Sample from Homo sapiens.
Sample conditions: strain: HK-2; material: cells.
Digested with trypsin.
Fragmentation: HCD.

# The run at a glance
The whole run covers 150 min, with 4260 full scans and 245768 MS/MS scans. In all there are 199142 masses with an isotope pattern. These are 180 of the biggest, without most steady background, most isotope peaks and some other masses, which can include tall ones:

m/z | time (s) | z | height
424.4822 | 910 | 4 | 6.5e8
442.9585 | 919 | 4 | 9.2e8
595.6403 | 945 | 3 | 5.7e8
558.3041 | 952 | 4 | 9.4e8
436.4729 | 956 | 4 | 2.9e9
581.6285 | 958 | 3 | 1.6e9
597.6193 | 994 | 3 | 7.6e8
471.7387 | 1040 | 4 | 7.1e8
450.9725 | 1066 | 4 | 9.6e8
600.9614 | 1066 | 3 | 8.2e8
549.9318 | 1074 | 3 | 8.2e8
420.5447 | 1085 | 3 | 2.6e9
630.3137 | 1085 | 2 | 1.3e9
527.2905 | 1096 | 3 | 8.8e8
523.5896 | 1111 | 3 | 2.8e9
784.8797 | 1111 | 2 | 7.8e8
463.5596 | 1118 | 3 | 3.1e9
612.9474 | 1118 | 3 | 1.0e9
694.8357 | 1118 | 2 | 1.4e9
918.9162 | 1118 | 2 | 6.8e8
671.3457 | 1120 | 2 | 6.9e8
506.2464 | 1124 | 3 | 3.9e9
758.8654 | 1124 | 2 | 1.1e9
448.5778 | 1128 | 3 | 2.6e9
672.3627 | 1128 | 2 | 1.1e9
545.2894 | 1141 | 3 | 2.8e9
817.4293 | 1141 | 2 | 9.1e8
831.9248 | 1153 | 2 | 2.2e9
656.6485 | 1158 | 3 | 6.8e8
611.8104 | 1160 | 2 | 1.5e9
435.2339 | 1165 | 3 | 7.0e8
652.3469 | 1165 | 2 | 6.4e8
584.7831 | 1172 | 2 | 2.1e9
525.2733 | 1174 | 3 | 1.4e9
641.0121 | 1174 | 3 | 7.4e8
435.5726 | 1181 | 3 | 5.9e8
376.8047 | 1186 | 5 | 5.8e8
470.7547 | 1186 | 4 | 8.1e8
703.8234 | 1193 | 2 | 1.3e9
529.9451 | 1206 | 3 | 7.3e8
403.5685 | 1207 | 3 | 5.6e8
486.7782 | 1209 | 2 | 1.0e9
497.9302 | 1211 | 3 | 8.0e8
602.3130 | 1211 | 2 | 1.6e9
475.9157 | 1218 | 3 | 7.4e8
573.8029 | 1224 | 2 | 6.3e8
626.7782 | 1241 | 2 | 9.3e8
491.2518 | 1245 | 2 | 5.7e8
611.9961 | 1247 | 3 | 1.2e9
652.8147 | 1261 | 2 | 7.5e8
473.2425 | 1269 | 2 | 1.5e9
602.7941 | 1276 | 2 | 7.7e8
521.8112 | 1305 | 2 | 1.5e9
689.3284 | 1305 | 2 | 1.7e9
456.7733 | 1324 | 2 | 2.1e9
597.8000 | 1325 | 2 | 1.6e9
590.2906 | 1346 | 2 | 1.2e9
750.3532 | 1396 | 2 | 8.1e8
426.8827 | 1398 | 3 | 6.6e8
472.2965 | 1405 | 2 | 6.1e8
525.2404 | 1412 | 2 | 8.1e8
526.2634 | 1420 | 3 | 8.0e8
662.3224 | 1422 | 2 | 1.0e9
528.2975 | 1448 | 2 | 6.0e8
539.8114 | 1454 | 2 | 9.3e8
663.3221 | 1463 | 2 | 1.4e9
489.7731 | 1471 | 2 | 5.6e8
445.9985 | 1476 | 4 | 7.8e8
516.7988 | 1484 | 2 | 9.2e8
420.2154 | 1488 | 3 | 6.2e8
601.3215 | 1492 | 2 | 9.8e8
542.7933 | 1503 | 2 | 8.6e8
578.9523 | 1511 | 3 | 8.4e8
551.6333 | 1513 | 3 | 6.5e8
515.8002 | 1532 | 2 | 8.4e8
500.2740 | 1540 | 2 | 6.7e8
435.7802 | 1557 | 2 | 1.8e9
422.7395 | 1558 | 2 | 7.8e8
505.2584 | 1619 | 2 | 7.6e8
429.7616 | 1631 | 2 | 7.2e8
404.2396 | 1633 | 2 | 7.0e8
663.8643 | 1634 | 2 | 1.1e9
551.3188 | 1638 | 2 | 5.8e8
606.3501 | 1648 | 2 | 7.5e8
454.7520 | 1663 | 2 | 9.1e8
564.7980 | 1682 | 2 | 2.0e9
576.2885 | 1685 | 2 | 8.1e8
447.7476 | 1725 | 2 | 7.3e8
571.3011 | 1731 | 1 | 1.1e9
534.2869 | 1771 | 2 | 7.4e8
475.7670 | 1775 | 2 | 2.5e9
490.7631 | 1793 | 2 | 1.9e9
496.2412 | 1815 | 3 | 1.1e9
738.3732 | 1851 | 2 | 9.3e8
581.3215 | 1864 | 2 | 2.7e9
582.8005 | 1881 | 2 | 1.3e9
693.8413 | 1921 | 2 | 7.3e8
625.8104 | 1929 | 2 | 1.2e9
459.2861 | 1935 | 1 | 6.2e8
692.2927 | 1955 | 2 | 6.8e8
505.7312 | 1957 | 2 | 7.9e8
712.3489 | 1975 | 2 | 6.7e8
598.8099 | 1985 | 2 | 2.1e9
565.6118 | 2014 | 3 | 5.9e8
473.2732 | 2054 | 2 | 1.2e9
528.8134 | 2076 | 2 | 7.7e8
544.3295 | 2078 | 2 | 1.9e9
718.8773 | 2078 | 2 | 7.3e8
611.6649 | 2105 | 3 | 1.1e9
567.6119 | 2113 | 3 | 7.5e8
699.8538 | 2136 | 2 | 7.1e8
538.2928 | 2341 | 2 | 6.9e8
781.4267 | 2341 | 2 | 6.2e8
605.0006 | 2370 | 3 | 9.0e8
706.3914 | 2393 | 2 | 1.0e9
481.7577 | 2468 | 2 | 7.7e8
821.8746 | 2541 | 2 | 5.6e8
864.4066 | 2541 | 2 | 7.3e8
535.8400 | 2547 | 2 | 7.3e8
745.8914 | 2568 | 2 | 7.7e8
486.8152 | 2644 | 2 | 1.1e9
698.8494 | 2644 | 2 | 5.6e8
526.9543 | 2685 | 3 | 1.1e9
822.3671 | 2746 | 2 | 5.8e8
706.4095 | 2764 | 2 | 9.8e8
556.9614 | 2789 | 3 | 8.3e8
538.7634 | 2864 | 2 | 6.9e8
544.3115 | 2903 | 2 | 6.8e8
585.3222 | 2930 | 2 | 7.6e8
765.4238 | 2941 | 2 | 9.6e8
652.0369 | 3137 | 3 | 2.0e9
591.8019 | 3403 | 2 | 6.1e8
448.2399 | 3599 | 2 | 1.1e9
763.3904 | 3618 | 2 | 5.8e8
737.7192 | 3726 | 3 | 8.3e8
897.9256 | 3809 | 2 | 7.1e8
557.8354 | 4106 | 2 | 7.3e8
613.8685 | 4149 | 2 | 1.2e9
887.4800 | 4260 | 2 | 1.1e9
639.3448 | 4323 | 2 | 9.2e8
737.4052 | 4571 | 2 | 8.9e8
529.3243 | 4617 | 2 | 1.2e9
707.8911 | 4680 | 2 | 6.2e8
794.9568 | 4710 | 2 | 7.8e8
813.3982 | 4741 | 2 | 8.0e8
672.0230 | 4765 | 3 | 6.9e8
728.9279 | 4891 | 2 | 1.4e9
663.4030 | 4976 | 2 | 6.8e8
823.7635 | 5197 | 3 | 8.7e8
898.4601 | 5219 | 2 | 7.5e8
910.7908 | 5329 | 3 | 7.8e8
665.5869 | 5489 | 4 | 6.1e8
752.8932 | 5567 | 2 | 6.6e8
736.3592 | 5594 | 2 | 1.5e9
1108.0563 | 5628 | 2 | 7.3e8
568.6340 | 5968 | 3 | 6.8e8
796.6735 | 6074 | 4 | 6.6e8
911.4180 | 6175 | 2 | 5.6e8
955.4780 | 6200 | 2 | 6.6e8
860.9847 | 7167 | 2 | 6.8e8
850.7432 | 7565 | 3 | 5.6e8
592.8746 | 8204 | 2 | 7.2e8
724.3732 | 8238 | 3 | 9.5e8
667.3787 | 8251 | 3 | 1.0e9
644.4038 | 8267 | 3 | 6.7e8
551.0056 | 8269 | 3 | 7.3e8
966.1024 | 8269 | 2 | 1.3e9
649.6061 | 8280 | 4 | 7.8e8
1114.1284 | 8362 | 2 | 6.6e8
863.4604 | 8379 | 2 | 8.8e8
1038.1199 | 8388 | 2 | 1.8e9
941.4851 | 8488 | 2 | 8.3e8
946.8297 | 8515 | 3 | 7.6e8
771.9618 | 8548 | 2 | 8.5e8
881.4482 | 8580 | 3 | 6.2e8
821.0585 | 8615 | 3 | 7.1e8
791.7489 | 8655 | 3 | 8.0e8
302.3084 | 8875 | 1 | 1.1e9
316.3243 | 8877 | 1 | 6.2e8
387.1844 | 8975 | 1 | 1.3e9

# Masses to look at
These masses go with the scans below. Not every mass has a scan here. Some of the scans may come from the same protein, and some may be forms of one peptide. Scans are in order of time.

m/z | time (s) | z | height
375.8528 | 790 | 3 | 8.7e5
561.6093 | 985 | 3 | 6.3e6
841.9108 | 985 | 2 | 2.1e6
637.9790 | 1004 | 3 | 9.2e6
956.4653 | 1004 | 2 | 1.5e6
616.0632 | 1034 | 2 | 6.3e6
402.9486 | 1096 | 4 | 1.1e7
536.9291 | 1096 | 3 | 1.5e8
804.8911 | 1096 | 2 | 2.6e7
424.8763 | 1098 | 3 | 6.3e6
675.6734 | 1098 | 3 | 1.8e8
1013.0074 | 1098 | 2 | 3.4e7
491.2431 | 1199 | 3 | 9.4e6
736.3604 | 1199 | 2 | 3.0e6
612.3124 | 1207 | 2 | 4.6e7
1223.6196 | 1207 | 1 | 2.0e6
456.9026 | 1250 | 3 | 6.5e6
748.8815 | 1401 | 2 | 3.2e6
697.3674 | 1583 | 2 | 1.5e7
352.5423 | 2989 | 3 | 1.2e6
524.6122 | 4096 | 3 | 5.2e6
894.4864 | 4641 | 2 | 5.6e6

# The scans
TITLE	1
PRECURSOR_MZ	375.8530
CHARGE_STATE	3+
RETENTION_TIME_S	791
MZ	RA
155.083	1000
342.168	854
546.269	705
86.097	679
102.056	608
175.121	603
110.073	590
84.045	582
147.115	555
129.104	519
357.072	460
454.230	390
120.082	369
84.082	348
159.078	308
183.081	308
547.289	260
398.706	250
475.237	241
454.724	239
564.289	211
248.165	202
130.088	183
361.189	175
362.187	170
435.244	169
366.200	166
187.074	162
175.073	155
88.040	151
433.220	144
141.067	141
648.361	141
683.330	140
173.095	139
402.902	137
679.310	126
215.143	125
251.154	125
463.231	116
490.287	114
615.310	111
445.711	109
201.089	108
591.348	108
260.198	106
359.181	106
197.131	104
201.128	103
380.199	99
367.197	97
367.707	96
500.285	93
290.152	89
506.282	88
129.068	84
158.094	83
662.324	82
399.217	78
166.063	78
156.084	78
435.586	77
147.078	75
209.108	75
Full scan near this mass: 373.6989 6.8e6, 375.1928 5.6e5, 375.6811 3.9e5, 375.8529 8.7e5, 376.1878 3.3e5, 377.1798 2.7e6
Shortlist:
1. EAELHANADR 99%
Source protein: Spectrin alpha chain, non-erythrocytic 1 (SPTAN1, Q13813)
Peak identities: 175.121 y1; 290.152 y2; 361.189 y3; 475.237 y4; 546.269 y5; 683.330 y6; 342.168 y6 2+; 398.706 y7 2+; 463.231 y8 2+; 201.089 b2; 158.094 y1-NH3; 454.230 y8-H2O 2+; 454.724 y8-NH3 2+; 183.081 b2-H2O; 102.056 a1; 173.095 a2; 362.187 ELH-H2O internal; 380.199 ELH internal; 84.045 imm(E-H2O); 86.097 imm(L/I); 88.040 imm(D); 110.073 imm(H)

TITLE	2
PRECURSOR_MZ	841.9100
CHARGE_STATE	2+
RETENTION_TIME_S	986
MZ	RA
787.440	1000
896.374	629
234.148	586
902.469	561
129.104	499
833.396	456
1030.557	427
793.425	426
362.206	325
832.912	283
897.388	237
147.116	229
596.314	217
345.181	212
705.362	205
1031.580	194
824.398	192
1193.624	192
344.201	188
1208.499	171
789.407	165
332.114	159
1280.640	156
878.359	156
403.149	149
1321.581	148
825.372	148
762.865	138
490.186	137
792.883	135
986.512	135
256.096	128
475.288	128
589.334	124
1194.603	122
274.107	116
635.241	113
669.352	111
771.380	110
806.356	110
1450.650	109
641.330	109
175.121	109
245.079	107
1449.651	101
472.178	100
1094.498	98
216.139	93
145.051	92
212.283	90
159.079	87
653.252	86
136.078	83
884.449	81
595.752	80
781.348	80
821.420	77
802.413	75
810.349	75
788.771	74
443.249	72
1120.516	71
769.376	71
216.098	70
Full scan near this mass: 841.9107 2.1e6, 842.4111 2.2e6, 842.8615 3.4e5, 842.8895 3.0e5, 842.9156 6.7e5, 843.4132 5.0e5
Shortlist:
1. ASDESYKDPTNIQSK 99%
Source protein: Spectrin alpha chain, non-erythrocytic 1 (SPTAN1, Q13813)
Peak identities: 147.116 y1; 234.148 y2; 362.206 y3; 475.288 y4; 589.334 y5; 787.440 y7; 902.469 y8; 1030.557 y9; 1193.624 y10; 1280.640 y11; 705.362 y12 2+; 762.865 y13 2+; 159.079 b2; 274.107 b3; 403.149 b4; 490.186 b5; 653.252 b6; 781.348 b7; 896.374 b8; 1208.499 b11; 1321.581 b12; 1449.651 b13; 129.104 y1-H2O; 216.139 y2-H2O; 344.201 y3-H2O; 345.181 y3-NH3; 884.449 y8-H2O; 256.096 b3-H2O; 472.178 b5-H2O; 635.241 b6-H2O; 878.359 b8-H2O; 595.752 b11-H2O 2+; 832.912 prec-H2O 2+; 833.396 prec-NH3 2+; 245.079 DE internal; 332.114 SDE internal; 641.330 PTNIQS internal; 136.078 imm(Y); 1450.650 b13 isotope

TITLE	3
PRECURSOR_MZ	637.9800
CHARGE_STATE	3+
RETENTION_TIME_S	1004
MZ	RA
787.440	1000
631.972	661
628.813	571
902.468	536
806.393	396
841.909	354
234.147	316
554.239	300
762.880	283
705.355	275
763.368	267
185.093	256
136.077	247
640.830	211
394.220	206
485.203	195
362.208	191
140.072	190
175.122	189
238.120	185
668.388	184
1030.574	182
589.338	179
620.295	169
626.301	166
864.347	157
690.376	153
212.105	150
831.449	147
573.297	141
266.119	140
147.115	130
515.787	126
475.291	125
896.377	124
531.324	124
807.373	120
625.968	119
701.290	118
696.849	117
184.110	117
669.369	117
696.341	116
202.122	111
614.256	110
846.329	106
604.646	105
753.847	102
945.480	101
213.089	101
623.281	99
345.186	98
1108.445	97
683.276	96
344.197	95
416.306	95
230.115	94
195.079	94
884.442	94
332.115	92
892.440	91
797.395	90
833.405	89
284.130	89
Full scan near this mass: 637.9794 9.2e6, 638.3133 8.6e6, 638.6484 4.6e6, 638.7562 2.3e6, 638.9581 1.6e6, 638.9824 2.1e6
Against scan 2, this peptide measures about 229.11 Da heavier. The peaks in common include scan 2's y3, y4, y5, y7, y8, y9, y12 2+ and y13 2+.
Shortlist:
1. QTASDESYKDPTNIQSK 99%
Source protein: Spectrin alpha chain, non-erythrocytic 1 (SPTAN1, Q13813)
Peak identities: 147.115 y1; 234.147 y2; 362.208 y3; 475.291 y4; 589.338 y5; 690.376 y6; 787.440 y7; 394.220 y7 2+; 902.468 y8; 1030.574 y9; 515.787 y9 2+; 640.830 y11 2+; 705.355 y12 2+; 762.880 y13 2+; 806.393 y14 2+; 841.909 y15 2+; 892.440 y16 2+; 230.115 b2; 344.197 y3-H2O; 345.186 y3-NH3; 696.341 y12-H2O 2+; 696.849 y12-NH3 2+; 797.395 y14-H2O 2+; 833.405 y15-NH3 2+; 212.105 b2-H2O; 213.089 b2-NH3; 284.130 b3-NH3; 485.203 b5-H2O; 614.256 b6-H2O; 701.290 b7-H2O; 864.347 b8-H2O; 1108.445 b10-NH3; 554.239 b10-H2O 2+; 202.122 a2; 631.972 prec-H2O 3+; 332.115 SDE internal; 136.077 imm(Y)

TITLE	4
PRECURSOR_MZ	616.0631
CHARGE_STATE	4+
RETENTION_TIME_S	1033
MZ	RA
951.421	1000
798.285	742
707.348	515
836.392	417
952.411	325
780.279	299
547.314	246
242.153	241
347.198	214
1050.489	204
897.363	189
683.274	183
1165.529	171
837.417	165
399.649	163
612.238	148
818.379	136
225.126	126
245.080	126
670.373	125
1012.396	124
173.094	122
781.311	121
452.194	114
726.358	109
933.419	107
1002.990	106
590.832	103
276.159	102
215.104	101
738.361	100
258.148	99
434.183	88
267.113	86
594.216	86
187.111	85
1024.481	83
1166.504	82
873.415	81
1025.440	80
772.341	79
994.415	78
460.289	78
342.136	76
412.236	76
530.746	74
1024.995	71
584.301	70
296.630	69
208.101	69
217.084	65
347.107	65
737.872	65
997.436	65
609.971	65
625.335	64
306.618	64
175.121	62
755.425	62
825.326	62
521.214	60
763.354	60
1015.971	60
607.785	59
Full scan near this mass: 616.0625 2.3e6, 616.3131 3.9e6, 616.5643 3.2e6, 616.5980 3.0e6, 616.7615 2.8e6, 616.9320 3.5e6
Shortlist:
1. LQTASDESYK[Carbamyl]DPTNIQSKHQK 25%
2. LQTASDESYKDPTNIQSK[Carbamyl]HQK 5%
Source protein: Spectrin alpha chain, non-erythrocytic 1 (SPTAN1, Q13813), if the peptide is right
Peak identities under the best match: 412.236 y3; 755.425 y6; 590.832 y10 2+; 242.153 b2; 258.148 y2-NH3; 225.126 b2-NH3

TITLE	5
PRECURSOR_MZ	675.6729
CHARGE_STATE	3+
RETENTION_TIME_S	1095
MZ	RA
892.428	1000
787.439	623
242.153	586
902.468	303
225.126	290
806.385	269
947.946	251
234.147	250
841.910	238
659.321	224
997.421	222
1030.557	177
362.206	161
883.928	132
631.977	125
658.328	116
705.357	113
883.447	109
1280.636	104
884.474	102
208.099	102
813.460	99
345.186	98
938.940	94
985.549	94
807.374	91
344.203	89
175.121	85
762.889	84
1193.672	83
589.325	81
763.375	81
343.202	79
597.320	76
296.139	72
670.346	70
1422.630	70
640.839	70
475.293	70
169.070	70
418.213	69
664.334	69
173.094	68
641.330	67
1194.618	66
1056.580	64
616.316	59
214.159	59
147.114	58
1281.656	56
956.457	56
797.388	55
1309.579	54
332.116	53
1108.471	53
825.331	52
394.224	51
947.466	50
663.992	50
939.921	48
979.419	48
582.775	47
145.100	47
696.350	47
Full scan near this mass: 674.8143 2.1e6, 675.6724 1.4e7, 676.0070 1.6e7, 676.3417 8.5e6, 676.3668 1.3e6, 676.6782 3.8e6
Against scan 3, the neutral mass is about 113.08 Da heavier. Shared peaks include scan 3's y7 2+, y8, y9, y11 2+, y12 2+, y14 2+, y15 2+ and y16 2+. Shifted by that mass: that scan's b2 to 343.202 (b3 here).
Shortlist:
1. LQTASDESYKDPTNIQSK 99%
Source protein: Spectrin alpha chain, non-erythrocytic 1 (SPTAN1, Q13813)
Peak identities: 147.114 y1; 234.147 y2; 362.206 y3; 475.293 y4; 787.439 y7; 394.224 y7 2+; 902.468 y8; 1030.557 y9; 597.320 y10 2+; 640.839 y11 2+; 705.357 y12 2+; 806.385 y14 2+; 841.910 y15 2+; 892.428 y16 2+; 956.457 y17 2+; 242.153 b2; 343.202 b3; 345.186 y3-NH3; 173.094 y3-NH3 2+; 696.350 y12-H2O 2+; 797.388 y14-H2O 2+; 883.928 y16-NH3 2+; 947.466 y17-H2O 2+; 947.946 y17-NH3 2+; 225.126 b2-NH3; 214.159 a2; 641.330 PTNIQS internal

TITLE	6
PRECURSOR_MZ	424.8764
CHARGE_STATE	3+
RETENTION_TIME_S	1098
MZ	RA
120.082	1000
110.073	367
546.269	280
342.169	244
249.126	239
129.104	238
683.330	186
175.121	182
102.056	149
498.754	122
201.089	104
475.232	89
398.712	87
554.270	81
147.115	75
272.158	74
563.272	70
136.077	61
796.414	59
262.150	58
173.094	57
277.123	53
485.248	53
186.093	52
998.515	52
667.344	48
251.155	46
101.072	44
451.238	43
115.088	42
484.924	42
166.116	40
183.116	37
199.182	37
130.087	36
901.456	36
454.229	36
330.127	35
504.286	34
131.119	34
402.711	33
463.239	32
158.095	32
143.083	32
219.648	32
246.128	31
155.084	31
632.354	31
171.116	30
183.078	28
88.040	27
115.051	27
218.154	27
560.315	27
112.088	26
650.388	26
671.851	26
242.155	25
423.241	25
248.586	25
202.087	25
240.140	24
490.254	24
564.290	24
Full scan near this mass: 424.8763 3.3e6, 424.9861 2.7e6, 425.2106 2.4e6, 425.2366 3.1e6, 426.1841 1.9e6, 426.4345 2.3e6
Against scan 1, the neutral mass is about 147.07 Da heavier. Shared peaks include that scan's y1, y4, y5, y6, y6 2+, y7 2+ and y8 2+.
Shortlist:
1. FEAELHANADR 99%
Source protein: Spectrin alpha chain, non-erythrocytic 1 (SPTAN1, Q13813)
Peak identities: 175.121 y1; 475.232 y4; 546.269 y5; 683.330 y6; 342.169 y6 2+; 796.414 y7; 398.712 y7 2+; 463.239 y8 2+; 498.754 y9 2+; 563.272 y10 2+; 277.123 b2; 158.095 y1-NH3; 454.229 y8-H2O 2+; 554.270 y10-H2O 2+; 249.126 a2; 173.094 EA-CO internal; 183.078 EA-H2O internal; 201.089 EA internal; 251.155 LH internal; 451.238 AELH internal; 88.040 imm(D); 102.056 imm(E); 110.073 imm(H); 112.088 imm(R-NH3); 120.082 imm(F)

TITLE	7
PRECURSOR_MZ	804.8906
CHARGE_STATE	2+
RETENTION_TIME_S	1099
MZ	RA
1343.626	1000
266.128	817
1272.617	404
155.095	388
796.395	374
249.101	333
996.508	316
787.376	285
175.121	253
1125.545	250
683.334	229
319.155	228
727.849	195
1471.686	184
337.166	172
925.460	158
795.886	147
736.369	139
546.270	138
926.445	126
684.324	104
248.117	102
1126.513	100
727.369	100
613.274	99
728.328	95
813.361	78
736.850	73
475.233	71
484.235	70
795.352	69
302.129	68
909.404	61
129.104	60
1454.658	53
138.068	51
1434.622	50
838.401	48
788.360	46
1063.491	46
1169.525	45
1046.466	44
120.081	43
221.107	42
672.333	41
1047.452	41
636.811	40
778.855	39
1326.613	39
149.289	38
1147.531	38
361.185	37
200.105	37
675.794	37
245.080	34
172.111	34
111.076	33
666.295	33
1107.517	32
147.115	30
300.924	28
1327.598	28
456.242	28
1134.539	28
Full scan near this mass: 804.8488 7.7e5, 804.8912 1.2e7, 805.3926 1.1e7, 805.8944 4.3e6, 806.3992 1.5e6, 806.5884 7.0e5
Compared with scan 6, this peptide measures about 336.16 Da heavier. The two peak together, so the shorter may have broken off the longer in the ion source. Shared peaks include that scan's y1, y4, y5 and y6. Moved by the same mass: scan 6's b2 to 613.274 (b5 here).
Shortlist:
1. HQAFEAELHANADR 99%
Source protein: Spectrin alpha chain, non-erythrocytic 1 (SPTAN1, Q13813)
Peak identities: 175.121 y1; 361.185 y3; 475.233 y4; 546.270 y5; 683.334 y6; 796.395 y7; 925.460 y8; 996.508 y9; 1125.545 y10; 1272.617 y11; 636.811 y11 2+; 1343.626 y12; 672.333 y12 2+; 1471.686 y13; 736.369 y13 2+; 266.128 b2; 337.166 b3; 484.235 b4; 613.274 b5; 684.324 b6; 813.361 b7; 926.445 b8; 1063.491 b9; 1134.539 b10; 1434.622 b13; 1107.517 y10-H2O; 1326.613 y12-NH3; 1454.658 y13-NH3; 727.849 y13-NH3 2+; 248.117 b2-H2O; 249.101 b2-NH3; 319.155 b3-H2O; 666.295 b6-H2O; 795.352 b7-H2O; 909.404 b8-NH3; 1046.466 b9-NH3; 456.242 a4; 795.886 prec-H2O 2+; 172.111 QA-CO internal; 200.105 QA internal; 120.081 imm(F)

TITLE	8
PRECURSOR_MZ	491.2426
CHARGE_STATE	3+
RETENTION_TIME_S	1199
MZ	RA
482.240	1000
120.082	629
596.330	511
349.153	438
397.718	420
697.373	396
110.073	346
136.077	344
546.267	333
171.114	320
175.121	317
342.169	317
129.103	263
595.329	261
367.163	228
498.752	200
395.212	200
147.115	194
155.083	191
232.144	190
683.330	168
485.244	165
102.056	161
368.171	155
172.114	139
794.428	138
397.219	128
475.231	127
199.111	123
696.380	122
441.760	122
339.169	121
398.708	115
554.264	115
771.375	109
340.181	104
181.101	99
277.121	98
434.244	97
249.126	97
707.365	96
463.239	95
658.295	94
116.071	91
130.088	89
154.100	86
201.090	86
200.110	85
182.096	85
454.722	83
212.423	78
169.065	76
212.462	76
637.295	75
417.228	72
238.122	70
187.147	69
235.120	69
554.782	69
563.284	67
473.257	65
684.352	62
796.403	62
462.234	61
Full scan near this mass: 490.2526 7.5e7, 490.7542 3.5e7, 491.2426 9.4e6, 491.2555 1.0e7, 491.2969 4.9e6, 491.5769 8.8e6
Against scan 7, the neutral mass is about 137.06 Da lighter. The peaks in common include scan 7's y1, y4, y5 and y6.
Shortlist:
1. QAFEAELHANADR 99%
Source protein: Spectrin alpha chain, non-erythrocytic 1 (SPTAN1, Q13813)
Peak identities: 175.121 y1; 475.231 y4; 238.122 y4 2+; 546.267 y5; 683.330 y6; 342.169 y6 2+; 398.708 y7 2+; 498.752 y9 2+; 554.264 y10-H2O 2+; 182.096 b2-H2O; 658.295 b6-H2O; 771.375 b7-H2O; 454.722 b8-H2O 2+; 102.056 imm(E); 110.073 imm(H); 120.082 imm(F)

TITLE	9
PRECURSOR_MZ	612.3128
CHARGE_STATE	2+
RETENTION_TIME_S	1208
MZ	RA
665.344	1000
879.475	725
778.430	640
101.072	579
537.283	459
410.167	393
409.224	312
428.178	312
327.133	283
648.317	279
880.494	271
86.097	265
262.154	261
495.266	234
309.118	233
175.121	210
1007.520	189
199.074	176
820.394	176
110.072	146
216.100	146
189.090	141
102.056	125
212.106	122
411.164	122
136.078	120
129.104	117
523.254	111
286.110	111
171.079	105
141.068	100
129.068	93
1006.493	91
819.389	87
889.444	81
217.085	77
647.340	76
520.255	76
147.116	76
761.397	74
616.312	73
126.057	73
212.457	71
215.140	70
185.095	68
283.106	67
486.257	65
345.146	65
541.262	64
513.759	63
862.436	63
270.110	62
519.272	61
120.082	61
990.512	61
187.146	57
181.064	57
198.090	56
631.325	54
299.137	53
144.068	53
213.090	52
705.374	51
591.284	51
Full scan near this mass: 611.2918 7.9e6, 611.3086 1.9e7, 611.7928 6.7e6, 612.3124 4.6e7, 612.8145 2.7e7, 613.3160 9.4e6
Shortlist:
1. ESQTLQQFSR 99%
Source protein: Spectrin alpha chain, non-erythrocytic 1 (SPTAN1, Q13813)
Peak identities: 175.121 y1; 262.154 y2; 409.224 y3; 537.283 y4; 665.344 y5; 778.430 y6; 879.475 y7; 217.085 b2; 345.146 b3; 519.272 y4-H2O; 520.255 y4-NH3; 647.340 y5-H2O; 648.317 y5-NH3; 761.397 y6-NH3; 990.512 y8-NH3; 495.266 y8-H2O 2+; 199.074 b2-H2O; 327.133 b3-H2O; 428.178 b4-H2O; 541.262 b5-H2O; 102.056 a1; 189.090 a2; 187.146 TL-CO internal; 198.090 SQ-H2O internal; 215.140 TL internal; 216.100 SQ internal; 86.097 imm(L/I); 101.072 imm(Q); 120.082 imm(F)

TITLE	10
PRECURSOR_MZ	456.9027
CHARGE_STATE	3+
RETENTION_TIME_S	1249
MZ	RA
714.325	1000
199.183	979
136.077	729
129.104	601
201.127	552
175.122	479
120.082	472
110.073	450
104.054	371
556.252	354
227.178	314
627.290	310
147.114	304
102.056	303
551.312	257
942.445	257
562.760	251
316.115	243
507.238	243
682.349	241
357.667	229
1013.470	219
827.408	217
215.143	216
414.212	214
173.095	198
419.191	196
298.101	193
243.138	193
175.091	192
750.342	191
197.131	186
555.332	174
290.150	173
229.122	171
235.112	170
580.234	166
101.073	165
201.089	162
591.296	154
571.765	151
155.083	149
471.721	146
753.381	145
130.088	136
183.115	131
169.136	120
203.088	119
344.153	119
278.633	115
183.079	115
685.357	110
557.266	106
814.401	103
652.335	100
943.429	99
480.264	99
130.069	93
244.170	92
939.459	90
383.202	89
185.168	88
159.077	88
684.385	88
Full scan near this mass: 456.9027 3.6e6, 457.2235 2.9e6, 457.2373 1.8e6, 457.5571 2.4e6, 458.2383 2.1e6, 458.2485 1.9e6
Shortlist:
1. LLEADISAHEDR 99%
Source protein: Spectrin alpha chain, non-erythrocytic 1 (SPTAN1, Q13813)
Peak identities: 175.122 y1; 290.150 y2; 419.191 y3; 556.252 y4; 278.633 y4 2+; 627.290 y5; 714.325 y6; 357.667 y6 2+; 827.408 y7; 414.212 y7 2+; 942.445 y8; 471.721 y8 2+; 1013.470 y9; 507.238 y9 2+; 571.765 y10 2+; 227.178 b2; 201.089 y3-H2O 2+; 562.760 y10-H2O 2+; 199.183 a2; 159.077 SA internal; 183.115 IS-H2O internal; 201.127 IS internal; 215.143 LE-CO internal; 229.122 DI internal; 243.138 LE internal; 316.115 EAD internal; 102.056 imm(E); 110.073 imm(H)

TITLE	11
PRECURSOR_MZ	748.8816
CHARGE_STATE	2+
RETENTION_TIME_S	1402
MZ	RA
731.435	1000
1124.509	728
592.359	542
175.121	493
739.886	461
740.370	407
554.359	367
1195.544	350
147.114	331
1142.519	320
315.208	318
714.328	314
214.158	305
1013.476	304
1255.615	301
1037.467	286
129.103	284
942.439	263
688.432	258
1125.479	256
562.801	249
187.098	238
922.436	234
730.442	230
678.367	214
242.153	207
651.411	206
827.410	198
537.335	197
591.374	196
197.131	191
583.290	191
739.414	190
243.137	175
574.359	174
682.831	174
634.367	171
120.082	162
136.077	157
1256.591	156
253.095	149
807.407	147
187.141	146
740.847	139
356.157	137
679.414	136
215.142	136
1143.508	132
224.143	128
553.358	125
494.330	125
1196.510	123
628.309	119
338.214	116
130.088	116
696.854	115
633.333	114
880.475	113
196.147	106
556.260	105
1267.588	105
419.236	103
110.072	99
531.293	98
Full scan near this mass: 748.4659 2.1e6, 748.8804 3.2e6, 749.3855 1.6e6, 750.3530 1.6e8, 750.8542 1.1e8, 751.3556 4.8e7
Against scan 10, the neutral mass is about 128.06 Da heavier. The peaks in common include scan 10's y1, y4, y6, y7, y8 and y9.
Shortlist:
1. QLLEADISAHEDR 99%
Source protein: Spectrin alpha chain, non-erythrocytic 1 (SPTAN1, Q13813)
Peak identities: 175.121 y1; 556.260 y4; 714.328 y6; 827.410 y7; 942.439 y8; 1013.476 y9; 1142.519 y10; 1255.615 y11; 628.309 y11 2+; 242.153 b2; 1124.509 y10-H2O; 224.143 b2-H2O; 338.214 b3-NH3; 214.158 a2; 740.370 prec-NH3 2+; 110.072 imm(H)

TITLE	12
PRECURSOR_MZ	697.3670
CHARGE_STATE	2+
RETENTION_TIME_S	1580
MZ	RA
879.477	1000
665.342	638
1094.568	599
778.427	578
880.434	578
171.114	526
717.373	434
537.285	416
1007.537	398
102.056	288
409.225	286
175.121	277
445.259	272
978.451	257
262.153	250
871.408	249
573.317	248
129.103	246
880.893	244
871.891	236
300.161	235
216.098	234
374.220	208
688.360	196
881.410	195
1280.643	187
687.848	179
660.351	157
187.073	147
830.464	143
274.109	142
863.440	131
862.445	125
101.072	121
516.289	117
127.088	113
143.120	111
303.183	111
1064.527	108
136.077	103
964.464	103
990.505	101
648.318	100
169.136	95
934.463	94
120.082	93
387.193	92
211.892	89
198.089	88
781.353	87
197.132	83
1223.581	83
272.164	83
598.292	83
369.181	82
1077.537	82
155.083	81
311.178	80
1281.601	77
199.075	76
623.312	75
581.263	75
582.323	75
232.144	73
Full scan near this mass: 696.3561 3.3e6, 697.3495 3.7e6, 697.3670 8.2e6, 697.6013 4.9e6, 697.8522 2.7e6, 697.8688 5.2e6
Relative to scan 9, the neutral mass is about 170.11 Da heavier. The peaks in common include scan 9's y1, y2, y3, y4, y5, y6 and y7. Moved by the same mass: scan 9's b2 to 387.193 (b4 here).
Shortlist:
1. LGESQTLQQFSR 99%
Source protein: Spectrin alpha chain, non-erythrocytic 1 (SPTAN1, Q13813)
Peak identities: 175.121 y1; 262.153 y2; 409.225 y3; 537.285 y4; 665.342 y5; 778.427 y6; 879.477 y7; 1007.537 y8; 1094.568 y9; 1280.643 y11; 171.114 b2; 300.161 b3; 387.193 b4; 648.318 y5-NH3; 862.445 y7-NH3; 990.505 y8-NH3; 1077.537 y9-NH3; 369.181 b4-H2O; 598.292 b6-H2O; 143.120 a2; 272.164 a3; 688.360 prec-H2O 2+; 187.073 GE internal; 198.089 SQ-H2O internal; 216.098 SQ internal; 274.109 GES internal; 101.072 imm(Q); 102.056 imm(E); 120.082 imm(F)

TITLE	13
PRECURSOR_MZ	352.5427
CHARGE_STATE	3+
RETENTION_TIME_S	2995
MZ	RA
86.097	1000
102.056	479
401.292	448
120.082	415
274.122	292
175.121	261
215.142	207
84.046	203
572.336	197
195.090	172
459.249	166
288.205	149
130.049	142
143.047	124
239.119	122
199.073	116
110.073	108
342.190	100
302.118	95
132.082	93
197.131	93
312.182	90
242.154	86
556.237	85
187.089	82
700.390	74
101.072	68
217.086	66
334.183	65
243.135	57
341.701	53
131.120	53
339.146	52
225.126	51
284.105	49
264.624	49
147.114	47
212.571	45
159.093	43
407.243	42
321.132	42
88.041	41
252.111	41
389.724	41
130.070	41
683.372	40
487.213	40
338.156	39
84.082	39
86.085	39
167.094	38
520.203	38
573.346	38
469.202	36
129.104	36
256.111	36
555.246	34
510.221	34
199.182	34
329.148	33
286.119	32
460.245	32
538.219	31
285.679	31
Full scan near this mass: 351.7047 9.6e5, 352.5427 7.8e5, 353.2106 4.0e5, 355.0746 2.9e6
Shortlist:
1. LELQLFHR 99%
Source protein: Spectrin alpha chain, non-erythrocytic 1 (SPTAN1, Q13813)
Peak identities: 175.121 y1; 312.182 y2; 459.249 y3; 572.336 y4; 700.390 y5; 407.243 y6 2+; 243.135 b2; 683.372 y5-NH3; 342.190 y5-NH3 2+; 225.126 b2-H2O; 215.142 a2; 84.046 imm(E-H2O); 86.097 imm(L/I); 101.072 imm(Q); 102.056 imm(E); 110.073 imm(H); 120.082 imm(F)

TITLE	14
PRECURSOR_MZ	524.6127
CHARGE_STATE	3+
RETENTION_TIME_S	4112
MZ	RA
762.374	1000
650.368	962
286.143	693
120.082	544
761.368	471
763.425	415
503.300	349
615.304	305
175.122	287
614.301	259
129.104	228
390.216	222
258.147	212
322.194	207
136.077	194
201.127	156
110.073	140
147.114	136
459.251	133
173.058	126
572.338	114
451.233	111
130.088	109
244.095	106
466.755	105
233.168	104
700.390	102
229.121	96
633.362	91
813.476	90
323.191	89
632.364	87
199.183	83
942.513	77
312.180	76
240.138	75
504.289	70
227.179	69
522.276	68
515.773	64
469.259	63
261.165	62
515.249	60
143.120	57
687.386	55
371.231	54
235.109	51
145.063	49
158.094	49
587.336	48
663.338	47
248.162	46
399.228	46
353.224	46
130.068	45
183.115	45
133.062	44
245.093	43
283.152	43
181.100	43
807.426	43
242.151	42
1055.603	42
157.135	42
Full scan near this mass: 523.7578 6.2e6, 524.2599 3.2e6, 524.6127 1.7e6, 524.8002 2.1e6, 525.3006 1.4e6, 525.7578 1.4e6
Compared with scan 13, this peptide measures about 516.21 Da heavier. Shared peaks include scan 13's y1, y2, y3, y4 and y5.
Shortlist:
1. LDQC[Carbamidomethyl]LELQLFHR 99%
Source protein: Spectrin alpha chain, non-erythrocytic 1 (SPTAN1, Q13813)
Peak identities: 175.122 y1; 312.180 y2; 459.251 y3; 572.338 y4; 700.390 y5; 813.476 y6; 942.513 y7; 1055.603 y8; 229.121 b2; 158.094 y1-NH3; 663.338 y10-H2O 2+; 201.127 a2; 110.073 imm(H); 120.082 imm(F)

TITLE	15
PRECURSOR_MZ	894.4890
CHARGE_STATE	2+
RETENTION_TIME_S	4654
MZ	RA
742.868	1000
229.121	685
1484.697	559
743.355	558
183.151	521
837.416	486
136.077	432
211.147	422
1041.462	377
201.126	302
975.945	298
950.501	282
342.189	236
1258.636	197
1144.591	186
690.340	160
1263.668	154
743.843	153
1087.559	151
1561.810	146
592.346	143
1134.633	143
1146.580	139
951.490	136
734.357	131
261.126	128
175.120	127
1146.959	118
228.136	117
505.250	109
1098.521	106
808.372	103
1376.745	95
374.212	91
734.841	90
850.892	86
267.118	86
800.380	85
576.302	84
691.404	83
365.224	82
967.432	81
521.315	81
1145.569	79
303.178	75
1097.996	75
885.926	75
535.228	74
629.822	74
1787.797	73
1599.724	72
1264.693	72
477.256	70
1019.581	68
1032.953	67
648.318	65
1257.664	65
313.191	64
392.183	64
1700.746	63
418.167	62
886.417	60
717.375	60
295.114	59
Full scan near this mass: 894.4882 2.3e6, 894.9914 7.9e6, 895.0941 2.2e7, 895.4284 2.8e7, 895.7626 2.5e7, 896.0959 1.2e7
Shortlist: no confident match

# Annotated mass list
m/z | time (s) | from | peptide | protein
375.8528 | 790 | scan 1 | EAELHANADR | SPTAN1
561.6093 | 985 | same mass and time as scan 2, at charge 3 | ASDESYKDPTNIQSK | SPTAN1
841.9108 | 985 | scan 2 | ASDESYKDPTNIQSK | SPTAN1
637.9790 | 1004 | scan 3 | QTASDESYKDPTNIQSK | SPTAN1
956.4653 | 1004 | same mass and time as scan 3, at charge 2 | QTASDESYKDPTNIQSK | SPTAN1
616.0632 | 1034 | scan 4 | LQTASDESYK[Carbamyl]DPTNIQSKHQK (only a guess) | SPTAN1, if the peptide is right
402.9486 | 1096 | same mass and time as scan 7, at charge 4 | HQAFEAELHANADR | SPTAN1
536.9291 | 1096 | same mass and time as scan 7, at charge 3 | HQAFEAELHANADR | SPTAN1
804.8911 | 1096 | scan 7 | HQAFEAELHANADR | SPTAN1
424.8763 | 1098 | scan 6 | FEAELHANADR | SPTAN1
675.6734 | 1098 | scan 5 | LQTASDESYKDPTNIQSK | SPTAN1
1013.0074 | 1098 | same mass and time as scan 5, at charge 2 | LQTASDESYKDPTNIQSK | SPTAN1
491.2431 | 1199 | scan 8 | QAFEAELHANADR | SPTAN1
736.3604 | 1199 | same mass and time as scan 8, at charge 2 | QAFEAELHANADR | SPTAN1
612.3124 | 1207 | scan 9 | ESQTLQQFSR | SPTAN1
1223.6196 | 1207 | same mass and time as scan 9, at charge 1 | ESQTLQQFSR | SPTAN1
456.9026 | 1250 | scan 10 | LLEADISAHEDR | SPTAN1
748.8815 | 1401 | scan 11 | QLLEADISAHEDR | SPTAN1
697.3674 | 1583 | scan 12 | LGESQTLQQFSR | SPTAN1
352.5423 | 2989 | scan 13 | LELQLFHR | SPTAN1
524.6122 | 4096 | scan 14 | LDQC[Carbamidomethyl]LELQLFHR | SPTAN1
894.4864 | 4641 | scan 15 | unknown | -

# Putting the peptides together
- Scans 1, 2, 3, 5, 6, 7, 8, 9, 10, 11, 12, 13 and 14: 13 peptides of Spectrin alpha chain, non-erythrocytic 1 (SPTAN1, Q13813). These scans cover residues 1441-1452, 1547-1558, 1571-1588, 1592-1605 and 1701-1713 of its 2472 residues. Scan 4 may belong here too.